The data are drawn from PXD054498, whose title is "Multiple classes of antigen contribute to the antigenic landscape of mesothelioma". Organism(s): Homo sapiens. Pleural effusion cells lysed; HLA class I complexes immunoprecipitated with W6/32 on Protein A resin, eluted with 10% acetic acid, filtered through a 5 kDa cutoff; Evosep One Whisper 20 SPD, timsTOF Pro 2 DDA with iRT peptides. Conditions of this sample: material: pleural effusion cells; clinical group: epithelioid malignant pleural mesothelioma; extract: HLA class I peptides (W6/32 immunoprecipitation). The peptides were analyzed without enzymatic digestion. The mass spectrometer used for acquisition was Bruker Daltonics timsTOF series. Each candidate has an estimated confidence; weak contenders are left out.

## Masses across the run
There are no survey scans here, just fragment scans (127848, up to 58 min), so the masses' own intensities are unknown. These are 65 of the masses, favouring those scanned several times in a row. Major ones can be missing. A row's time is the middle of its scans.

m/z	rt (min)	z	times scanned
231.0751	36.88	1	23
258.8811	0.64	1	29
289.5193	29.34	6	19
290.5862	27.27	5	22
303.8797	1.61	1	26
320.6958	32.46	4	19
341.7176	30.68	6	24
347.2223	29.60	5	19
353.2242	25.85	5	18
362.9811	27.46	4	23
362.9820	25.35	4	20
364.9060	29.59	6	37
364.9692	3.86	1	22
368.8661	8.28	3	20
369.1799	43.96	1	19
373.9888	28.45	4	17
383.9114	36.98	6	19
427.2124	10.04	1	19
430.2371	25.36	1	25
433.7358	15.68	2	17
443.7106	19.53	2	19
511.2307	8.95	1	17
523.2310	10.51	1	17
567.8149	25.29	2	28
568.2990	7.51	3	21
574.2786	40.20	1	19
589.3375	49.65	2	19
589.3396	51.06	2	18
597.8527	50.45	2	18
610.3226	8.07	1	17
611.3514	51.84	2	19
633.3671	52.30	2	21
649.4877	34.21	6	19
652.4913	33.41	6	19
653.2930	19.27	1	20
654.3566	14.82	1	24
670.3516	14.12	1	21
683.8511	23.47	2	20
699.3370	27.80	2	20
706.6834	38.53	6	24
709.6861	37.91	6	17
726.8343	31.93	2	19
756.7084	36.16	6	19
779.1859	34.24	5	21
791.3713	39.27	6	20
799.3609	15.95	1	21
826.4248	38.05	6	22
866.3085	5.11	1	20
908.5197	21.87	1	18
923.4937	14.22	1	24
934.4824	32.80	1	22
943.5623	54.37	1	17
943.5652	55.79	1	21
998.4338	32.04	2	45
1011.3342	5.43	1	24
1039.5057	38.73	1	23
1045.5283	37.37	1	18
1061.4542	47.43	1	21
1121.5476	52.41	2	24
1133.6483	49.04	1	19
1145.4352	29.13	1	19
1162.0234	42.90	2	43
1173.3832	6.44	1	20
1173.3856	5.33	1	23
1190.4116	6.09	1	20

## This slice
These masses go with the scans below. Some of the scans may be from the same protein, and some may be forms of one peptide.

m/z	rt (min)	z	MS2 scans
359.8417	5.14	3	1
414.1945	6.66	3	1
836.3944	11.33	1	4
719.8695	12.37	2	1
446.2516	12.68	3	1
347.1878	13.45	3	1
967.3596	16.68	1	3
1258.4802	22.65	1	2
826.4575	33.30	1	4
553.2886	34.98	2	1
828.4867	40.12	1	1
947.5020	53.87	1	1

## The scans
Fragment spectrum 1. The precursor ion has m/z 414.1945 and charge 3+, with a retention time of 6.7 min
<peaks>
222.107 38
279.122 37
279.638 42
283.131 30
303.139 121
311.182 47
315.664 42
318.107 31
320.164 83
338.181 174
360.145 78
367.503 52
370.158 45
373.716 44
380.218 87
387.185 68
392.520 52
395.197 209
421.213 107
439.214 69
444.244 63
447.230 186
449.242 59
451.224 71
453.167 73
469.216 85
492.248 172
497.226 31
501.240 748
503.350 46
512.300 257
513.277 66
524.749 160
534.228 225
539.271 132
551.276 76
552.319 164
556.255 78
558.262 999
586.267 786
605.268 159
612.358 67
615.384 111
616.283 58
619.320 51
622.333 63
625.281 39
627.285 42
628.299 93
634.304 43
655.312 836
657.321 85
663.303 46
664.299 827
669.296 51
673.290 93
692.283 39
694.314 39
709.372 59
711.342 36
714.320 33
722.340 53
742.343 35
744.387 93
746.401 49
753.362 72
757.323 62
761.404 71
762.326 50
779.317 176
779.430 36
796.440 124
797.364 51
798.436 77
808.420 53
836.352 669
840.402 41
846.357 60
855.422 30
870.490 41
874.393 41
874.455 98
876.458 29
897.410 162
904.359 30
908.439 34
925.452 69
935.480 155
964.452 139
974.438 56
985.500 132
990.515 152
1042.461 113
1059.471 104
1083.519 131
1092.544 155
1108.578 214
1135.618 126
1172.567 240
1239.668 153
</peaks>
Match: YREHPYGRY 99%
Protein: KH domain-containing, RNA-binding, signal transduction-associated protein 1 (KHDRBS1, Q07666) (or a close relative)
Annotation: 279.638 [y4++], 303.139 [b2-NH3], 320.164 [b2], 338.181 [y2], 395.197 [y3], 421.213 [a3], 539.271 [y8++], 558.262 [y4], 586.267 [b4], 655.312 [y5], 846.357 [b6], 904.359 [y7-NH3], 1042.461 [b8-NH3], 1059.471 [b8]

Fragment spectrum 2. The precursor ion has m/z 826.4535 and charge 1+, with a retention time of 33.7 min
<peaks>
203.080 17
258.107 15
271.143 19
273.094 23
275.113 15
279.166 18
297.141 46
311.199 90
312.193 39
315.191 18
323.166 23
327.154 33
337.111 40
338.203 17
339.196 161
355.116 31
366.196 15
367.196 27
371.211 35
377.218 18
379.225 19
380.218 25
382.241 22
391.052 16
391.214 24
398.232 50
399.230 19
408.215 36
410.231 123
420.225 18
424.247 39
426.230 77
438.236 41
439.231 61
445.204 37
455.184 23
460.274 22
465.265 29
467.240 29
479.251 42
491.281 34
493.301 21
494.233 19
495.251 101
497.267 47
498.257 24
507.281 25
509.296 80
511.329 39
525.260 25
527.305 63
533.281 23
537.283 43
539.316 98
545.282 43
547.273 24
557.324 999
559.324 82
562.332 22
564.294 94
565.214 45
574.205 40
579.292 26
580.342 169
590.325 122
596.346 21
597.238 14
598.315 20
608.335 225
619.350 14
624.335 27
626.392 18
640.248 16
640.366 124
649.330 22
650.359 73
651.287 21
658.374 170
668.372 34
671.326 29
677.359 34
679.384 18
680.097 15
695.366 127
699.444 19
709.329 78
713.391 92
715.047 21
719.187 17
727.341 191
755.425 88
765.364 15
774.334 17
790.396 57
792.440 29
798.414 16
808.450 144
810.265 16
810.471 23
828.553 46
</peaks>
Match: APTPAGLSL 99%
Protein: DALR anticodon-binding domain-containing protein 3 (DALRD3, Q5D0E6)
Annotation: 339.196 [a4], 367.196 [b4], 410.231 [a5], 420.225 [b5-H2O], 426.230 [int PAGLS], 438.236 [b5], 460.274 [y5], 495.251 [b6], 539.316 [y6-H2O], 557.324 [y6], 580.342 [a7], 590.325 [b7-H2O], 608.335 [b7], 640.366 [y7-H2O], 658.374 [y7], 677.359 [b8-H2O], 695.366 [b8], 755.425 [y8], 808.450 [precursor-H2O]

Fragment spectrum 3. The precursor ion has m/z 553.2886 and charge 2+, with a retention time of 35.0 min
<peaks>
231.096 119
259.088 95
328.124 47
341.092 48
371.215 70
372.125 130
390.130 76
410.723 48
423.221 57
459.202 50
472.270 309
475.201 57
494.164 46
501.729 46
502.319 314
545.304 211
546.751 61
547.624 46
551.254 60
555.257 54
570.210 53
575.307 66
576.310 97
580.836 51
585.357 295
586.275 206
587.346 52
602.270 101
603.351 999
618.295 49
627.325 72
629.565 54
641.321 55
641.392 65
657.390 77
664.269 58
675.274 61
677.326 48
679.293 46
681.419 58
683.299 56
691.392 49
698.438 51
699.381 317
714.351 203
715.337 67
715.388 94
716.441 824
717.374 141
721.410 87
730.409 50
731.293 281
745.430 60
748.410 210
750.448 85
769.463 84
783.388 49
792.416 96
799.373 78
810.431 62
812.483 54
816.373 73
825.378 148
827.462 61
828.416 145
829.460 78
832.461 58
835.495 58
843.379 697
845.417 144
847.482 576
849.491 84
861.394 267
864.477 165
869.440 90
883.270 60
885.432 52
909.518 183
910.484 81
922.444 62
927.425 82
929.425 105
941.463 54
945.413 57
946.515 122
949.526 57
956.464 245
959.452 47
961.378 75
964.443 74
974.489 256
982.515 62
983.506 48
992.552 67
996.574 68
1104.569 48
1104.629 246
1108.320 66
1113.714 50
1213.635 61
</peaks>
Match: EEMLTKELL 99%
Protein: BAG family molecular chaperone regulator 4 (BAG4, O95429)
Annotation: 231.096 [a2], 259.088 [b2], 372.125 [b3-H2O], 390.130 [b3], 472.270 [int LTKE], 502.319 [y4], 585.357 [y5-H2O], 603.351 [y5], 698.438 [y6-H2O], 714.351 [b6-H2O], 715.337 [b6-NH3], 716.441 [y6], 829.460 [y7-H2O], 843.379 [b7-H2O], 847.482 [y7], 861.394 [b7], 956.464 [b8-H2O], 974.489 [b8]

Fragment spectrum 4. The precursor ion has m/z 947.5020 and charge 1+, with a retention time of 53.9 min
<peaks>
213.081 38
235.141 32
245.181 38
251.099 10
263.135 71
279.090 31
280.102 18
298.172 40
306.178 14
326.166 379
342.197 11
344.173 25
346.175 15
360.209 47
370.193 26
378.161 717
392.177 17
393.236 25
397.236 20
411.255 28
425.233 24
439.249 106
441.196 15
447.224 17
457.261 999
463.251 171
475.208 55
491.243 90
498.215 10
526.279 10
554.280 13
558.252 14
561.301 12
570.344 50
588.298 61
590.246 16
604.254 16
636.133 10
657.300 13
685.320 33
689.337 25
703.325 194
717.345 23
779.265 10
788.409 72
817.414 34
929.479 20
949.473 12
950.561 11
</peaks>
Match: VYDIPDLL 99%
Protein: Dynein axonemal assembly factor 9 (DNAAF9, Q5TEA3)
Annotation: 213.081 [int PD], 235.141 [a2], 245.181 [y2], 251.099 [int YD-CO], 263.135 [b2], 279.090 [int YD], 326.166 [int DIP], 342.197 [y3-H2O], 360.209 [y3], 378.161 [b3], 392.177 [int YDI], 439.249 [y4-H2O], 441.196 [int DIPD], 457.261 [y4], 463.251 [a4], 491.243 [b4], 570.344 [y5], 588.298 [b5], 685.320 [b6-H2O], 703.325 [b6], 929.479 [precursor-H2O]

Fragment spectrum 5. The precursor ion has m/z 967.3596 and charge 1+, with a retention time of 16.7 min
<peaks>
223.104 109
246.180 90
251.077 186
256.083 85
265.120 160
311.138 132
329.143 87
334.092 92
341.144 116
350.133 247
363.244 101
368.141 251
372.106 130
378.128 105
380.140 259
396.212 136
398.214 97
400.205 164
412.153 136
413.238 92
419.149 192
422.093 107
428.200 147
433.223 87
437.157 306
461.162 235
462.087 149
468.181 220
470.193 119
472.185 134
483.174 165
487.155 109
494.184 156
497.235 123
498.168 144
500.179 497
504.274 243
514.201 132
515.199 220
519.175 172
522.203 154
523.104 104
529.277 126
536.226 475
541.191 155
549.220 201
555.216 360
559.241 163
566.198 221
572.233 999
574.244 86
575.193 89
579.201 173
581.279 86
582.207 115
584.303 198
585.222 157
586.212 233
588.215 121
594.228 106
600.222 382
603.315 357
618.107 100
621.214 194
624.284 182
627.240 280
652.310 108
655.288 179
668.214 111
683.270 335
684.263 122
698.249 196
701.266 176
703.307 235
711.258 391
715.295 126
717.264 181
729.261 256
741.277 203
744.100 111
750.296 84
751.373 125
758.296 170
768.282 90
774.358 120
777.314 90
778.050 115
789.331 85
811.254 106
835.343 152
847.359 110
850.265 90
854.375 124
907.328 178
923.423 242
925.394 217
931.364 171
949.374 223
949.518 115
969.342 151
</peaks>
Match: SYEGYEGY 99%
Protein: KH domain-containing, RNA-binding, signal transduction-associated protein 1 (KHDRBS1, Q07666)
Annotation: 223.104 [a2], 350.133 [y3-H2O], 368.141 [y3], 380.140 [b3], 419.149 [b4-H2O], 437.157 [b4], 572.233 [a5], 582.207 [b5-H2O], 588.215 [y5], 600.222 [b5], 701.266 [a6], 711.258 [b6-H2O], 717.264 [y6], 729.261 [b6], 768.282 [b7-H2O]

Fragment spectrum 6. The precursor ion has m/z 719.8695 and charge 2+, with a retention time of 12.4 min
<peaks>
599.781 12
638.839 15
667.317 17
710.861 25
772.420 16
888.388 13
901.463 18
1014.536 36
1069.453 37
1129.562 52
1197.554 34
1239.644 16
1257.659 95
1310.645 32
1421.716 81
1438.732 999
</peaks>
Match: KLKGTEDELDKY 95%
Protein: Tropomyosin alpha-3 chain (TPM3, P06753) (or a close relative)
Annotation: 667.317 [y5], 710.861 [precursor-H2O++], 772.420 [b7], 901.463 [b8], 1014.536 [b9], 1069.453 [y9], 1129.562 [b10], 1197.554 [y10], 1239.644 [b11-H2O], 1257.659 [b11], 1310.645 [y11], 1438.732 [precursor]

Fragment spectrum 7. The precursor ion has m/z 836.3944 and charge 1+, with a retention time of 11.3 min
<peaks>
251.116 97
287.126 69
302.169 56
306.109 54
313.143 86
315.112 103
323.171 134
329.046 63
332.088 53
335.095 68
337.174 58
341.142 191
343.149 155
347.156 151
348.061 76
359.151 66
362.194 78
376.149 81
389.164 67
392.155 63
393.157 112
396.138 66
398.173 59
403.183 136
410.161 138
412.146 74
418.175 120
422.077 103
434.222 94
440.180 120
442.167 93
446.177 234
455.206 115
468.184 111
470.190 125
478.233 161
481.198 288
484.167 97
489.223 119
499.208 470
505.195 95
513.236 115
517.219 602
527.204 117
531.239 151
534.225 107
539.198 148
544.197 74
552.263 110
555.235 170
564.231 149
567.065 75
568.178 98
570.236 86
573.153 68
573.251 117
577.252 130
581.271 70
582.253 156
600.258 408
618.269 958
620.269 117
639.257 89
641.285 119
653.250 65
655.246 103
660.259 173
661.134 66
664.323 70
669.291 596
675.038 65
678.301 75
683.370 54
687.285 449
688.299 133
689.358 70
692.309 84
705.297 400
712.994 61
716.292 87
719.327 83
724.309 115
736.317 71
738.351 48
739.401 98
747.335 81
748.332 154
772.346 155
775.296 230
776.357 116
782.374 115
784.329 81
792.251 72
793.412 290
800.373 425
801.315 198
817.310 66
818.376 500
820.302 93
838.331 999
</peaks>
Match: SPSSSATSL 99%
Protein: ADP-ribosylation factor-binding protein GGA1 (GGA1, Q9UJY5)
Annotation: 302.169 [y3-H2O], 341.142 [b4-H2O], 347.156 [int SSAT], 359.151 [b4], 446.177 [b5], 478.233 [y5], 489.223 [a6], 499.208 [b6-H2O], 517.219 [b6], 531.239 [int PSSSAT], 600.258 [b7-H2O], 618.269 [b7], 687.285 [b8-H2O], 688.299 [b8-H2O isotope], 705.297 [b8], 818.376 [precursor-H2O]

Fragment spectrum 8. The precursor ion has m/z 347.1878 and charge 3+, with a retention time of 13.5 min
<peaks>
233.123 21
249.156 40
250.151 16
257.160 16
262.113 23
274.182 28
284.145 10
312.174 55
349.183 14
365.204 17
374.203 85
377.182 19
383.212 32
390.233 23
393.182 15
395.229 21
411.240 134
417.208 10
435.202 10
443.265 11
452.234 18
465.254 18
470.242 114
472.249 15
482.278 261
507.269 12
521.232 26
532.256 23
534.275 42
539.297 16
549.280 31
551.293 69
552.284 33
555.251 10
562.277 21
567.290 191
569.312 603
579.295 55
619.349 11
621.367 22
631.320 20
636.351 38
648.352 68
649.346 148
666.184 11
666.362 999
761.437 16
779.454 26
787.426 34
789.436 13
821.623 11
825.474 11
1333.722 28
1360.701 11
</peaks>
Match: PYLPSAHRV 90%
Protein: Tubulin gamma-2 chain (TUBG2, Q9NRH3) (or a close relative)
Annotation: 233.123 [a2], 257.160 [y2-NH3], 274.182 [y2], 365.204 [int AHR], 374.203 [b3], 390.233 [y7++], 393.182 [int PSAH], 411.240 [y3], 452.234 [int SAHR], 465.254 [y4-NH3], 482.278 [y4], 549.280 [int PSAHR], 551.293 [y5-H2O], 552.284 [y5-NH3], 569.312 [y5], 648.352 [y6-H2O], 649.346 [y6-NH3], 666.362 [y6], 761.437 [y7-H2O], 779.454 [y7]

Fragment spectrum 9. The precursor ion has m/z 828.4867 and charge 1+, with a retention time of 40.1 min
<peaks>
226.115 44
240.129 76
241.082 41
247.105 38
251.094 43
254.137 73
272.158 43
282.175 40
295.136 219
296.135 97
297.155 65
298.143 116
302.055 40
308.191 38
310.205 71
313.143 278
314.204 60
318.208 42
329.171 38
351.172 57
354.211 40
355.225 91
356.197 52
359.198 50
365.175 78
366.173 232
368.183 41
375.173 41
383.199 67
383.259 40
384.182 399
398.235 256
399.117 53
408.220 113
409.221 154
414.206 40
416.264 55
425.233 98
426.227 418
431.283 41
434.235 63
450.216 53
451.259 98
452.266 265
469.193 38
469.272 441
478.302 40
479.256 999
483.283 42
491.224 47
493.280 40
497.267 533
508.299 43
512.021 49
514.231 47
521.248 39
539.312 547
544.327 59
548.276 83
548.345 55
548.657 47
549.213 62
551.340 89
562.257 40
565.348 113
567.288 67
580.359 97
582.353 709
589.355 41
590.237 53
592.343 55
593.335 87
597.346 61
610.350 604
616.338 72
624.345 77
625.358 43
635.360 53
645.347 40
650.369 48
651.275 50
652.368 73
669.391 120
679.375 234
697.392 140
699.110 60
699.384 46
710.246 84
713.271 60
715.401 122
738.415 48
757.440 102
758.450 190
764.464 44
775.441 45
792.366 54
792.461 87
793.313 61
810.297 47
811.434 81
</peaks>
Match: APAGSIISL 90%
Protein: Transcription factor Sp2 (SP2, Q02086)
Annotation: 226.115 [int PAG], 240.129 [b3], 297.155 [b4], 313.143 [int PAGS], 314.204 [y3-H2O], 366.173 [b5-H2O], 384.182 [b5], 426.227 [int PAGSI], 469.272 [a6], 479.256 [b6-H2O], 497.267 [b6], 539.312 [int PAGSII], 582.353 [a7], 589.355 [y6], 592.343 [b7-H2O], 610.350 [b7], 669.391 [a8], 679.375 [b8-H2O], 697.392 [b8], 757.440 [y8], 811.434 [precursor-NH3]

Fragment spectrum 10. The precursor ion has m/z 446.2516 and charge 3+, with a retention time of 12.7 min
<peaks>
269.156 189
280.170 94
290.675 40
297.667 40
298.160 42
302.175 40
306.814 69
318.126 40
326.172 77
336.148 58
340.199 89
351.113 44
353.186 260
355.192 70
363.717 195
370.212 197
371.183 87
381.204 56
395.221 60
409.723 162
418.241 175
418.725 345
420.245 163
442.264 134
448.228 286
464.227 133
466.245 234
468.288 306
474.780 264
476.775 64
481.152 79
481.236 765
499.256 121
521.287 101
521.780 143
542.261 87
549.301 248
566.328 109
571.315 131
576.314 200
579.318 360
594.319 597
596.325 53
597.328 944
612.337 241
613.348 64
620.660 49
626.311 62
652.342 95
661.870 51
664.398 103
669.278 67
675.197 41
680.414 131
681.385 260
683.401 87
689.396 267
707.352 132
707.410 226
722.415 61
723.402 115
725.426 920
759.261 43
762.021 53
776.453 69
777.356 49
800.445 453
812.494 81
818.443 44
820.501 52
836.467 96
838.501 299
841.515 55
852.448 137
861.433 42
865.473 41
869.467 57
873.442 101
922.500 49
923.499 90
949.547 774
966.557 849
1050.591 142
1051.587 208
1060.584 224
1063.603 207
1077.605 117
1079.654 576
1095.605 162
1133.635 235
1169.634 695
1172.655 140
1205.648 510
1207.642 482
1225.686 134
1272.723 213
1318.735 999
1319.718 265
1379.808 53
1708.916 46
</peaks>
Match: QEIQLKEAKHI 99%
Protein: Tropomyosin alpha-3 chain (TPM3, P06753) (or a close relative)
Annotation: 269.156 [y2], 353.186 [b3-H2O], 371.183 [b3], 442.264 [int LKEA], 468.288 [y4], 474.780 [y8-H2O++], 481.236 [b4-H2O], 499.256 [b4], 579.318 [y5-H2O], 594.319 [b5-H2O], 596.325 [y10-NH3++], 597.328 [y5], 612.337 [b5], 613.348 [b5 isotope], 707.410 [y6-H2O], 722.415 [b6-H2O], 723.402 [b6-NH3], 725.426 [y6], 820.501 [y7-H2O], 838.501 [y7], 852.448 [b7-NH3], 869.467 [b7], 922.500 [b8-H2O], 923.499 [b8-NH3], 949.547 [y8-NH3], 966.557 [y8], 1050.591 [b9-H2O], 1051.587 [b9-NH3], 1079.654 [y9], 1205.648 [b10]

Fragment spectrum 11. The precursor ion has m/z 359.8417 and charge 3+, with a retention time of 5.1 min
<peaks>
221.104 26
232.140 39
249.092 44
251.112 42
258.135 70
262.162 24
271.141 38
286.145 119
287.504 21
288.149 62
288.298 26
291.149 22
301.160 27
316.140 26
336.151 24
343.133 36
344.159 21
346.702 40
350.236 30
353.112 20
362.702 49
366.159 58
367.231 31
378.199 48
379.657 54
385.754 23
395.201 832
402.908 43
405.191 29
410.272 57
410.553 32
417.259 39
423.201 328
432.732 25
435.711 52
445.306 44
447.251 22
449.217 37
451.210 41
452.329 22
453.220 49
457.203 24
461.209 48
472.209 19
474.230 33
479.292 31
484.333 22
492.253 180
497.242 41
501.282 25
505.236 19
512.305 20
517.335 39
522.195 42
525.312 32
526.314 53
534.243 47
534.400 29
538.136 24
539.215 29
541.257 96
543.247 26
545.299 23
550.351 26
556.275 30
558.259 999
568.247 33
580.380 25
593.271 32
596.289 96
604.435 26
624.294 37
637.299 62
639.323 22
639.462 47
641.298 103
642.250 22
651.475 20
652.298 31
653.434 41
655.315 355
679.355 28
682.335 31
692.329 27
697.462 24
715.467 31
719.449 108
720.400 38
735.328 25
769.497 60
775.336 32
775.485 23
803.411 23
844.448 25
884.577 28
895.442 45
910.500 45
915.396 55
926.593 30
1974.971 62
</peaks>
Compared with scan 1, the neutral mass is about 163.06 Da lighter. The peaks in common include scan 1's y3, y4 and y5. Shifted by that mass: scan 1's b4 to 423.201 (b3 here).
Match: REHPYGRY 99%
Protein: KH domain-containing, RNA-binding, signal transduction-associated protein 1 (KHDRBS1, Q07666) (or a close relative)
Annotation: 286.145 [b2], 395.201 [y3], 405.191 [b3-H2O], 423.201 [b3], 461.209 [y7++], 558.259 [y4], 655.315 [y5], 775.336 [y6-NH3]

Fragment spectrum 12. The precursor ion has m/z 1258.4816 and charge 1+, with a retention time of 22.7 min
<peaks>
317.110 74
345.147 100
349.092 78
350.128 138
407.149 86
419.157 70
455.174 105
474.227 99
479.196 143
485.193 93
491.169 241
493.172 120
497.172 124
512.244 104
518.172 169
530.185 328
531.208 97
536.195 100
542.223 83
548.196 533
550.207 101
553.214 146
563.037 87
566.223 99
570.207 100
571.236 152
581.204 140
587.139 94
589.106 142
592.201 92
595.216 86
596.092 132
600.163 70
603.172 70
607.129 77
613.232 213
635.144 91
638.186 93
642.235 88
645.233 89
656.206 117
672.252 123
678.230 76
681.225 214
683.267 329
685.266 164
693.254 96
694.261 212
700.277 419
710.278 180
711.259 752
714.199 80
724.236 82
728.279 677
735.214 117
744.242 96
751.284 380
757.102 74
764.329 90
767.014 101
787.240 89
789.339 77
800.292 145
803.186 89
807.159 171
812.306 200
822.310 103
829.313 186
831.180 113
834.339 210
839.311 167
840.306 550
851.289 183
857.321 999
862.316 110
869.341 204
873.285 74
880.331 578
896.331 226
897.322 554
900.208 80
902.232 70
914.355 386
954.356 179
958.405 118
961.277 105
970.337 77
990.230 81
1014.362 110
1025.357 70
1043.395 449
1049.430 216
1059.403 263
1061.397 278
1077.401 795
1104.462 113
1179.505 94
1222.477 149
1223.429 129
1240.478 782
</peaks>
Match: QSYEGYEGYY 99%
Protein: KH domain-containing, RNA-binding, signal transduction-associated protein 1 (KHDRBS1, Q07666)
Annotation: 345.147 [y2], 350.128 [int YEG], 407.149 [int GYEG], 531.208 [y4], 548.196 [b5-NH3], 694.261 [y5], 710.278 [b6-H2O], 711.259 [b6-NH3], 728.279 [b6], 751.284 [y6], 839.311 [b7-H2O], 840.306 [b7-NH3], 857.321 [b7], 862.316 [y7-H2O], 880.331 [y7], 896.331 [b8-H2O], 897.322 [b8-NH3], 914.355 [b8], 1025.357 [y8-H2O], 1043.395 [y8], 1059.403 [b9-H2O], 1077.401 [b9], 1240.478 [precursor-H2O]

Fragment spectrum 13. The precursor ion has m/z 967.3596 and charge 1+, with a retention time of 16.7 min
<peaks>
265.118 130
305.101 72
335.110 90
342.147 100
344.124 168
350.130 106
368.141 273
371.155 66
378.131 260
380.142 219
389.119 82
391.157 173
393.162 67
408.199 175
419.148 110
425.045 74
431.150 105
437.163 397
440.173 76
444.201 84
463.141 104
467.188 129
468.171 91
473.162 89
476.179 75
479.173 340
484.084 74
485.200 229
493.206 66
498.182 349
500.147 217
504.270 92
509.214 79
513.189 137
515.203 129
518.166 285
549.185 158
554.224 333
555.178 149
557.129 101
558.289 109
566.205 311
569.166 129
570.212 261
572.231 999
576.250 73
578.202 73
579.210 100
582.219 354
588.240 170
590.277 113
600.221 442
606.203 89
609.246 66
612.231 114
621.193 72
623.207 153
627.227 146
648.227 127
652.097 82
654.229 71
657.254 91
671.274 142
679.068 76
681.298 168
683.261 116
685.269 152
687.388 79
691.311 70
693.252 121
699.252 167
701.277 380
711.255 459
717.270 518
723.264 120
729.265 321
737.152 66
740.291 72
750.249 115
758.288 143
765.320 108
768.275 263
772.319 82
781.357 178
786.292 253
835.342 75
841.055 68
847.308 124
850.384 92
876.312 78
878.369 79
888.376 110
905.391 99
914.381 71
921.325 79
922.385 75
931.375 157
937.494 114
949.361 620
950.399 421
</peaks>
The same precursor as scan 5 and at about the same time. Recurring here: that scan's b3, b4, b5, b6, y3 and y6.
Match: SYEGYEGY 99%
Protein: KH domain-containing, RNA-binding, signal transduction-associated protein 1 (KHDRBS1, Q07666)
Annotation: 350.130 [y3-H2O], 368.141 [y3], 380.142 [b3], 419.148 [b4-H2O], 437.163 [b4], 479.173 [int EGYE], 513.189 [y4-H2O], 570.212 [y5-H2O], 572.231 [a5], 582.219 [b5-H2O], 588.240 [y5], 600.221 [b5], 699.252 [y6-H2O], 701.277 [a6], 711.255 [b6-H2O], 717.270 [y6], 729.265 [b6], 758.288 [a7], 768.275 [b7-H2O], 786.292 [b7], 949.361 [precursor-H2O]

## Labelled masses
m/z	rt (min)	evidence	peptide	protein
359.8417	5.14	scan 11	REHPYGRY	KHDRBS1 (or a close relative)
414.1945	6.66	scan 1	YREHPYGRY	KHDRBS1 (or a close relative)
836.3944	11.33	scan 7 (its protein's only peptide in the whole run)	SPSSSATSL	GGA1 (rests on one peptide)
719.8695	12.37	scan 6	KLKGTEDELDKY	TPM3 (or a close relative)
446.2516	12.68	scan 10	QEIQLKEAKHI	TPM3 (or a close relative)
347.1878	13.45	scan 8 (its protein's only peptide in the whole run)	PYLPSAHRV	TUBG2 (or a close relative) (rests on one peptide)
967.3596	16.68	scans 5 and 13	SYEGYEGY	KHDRBS1
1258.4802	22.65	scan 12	QSYEGYEGYY	KHDRBS1
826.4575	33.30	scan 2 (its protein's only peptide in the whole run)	APTPAGLSL	DALRD3 (rests on one peptide)
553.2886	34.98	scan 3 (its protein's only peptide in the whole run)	EEMLTKELL	BAG4 (rests on one peptide)
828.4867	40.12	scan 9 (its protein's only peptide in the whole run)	APAGSIISL	SP2 (rests on one peptide)
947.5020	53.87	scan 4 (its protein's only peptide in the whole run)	VYDIPDLL	DNAAF9 (rests on one peptide)

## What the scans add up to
- Scans 1, 5, 11, 12 and 13: 4 peptides of KH domain-containing, RNA-binding, signal transduction-associated protein 1 (KHDRBS1, Q07666). These scans cover residues 378-387 and 435-443 of its 443 residues. 2 of the peptides could also come from a close relative.
- Scans 6 and 10: 2 peptides of Tropomyosin alpha-3 chain (TPM3, P06753). These scans cover residues 50-61 and 145-155 of its 285 residues. Each could also come from a close relative.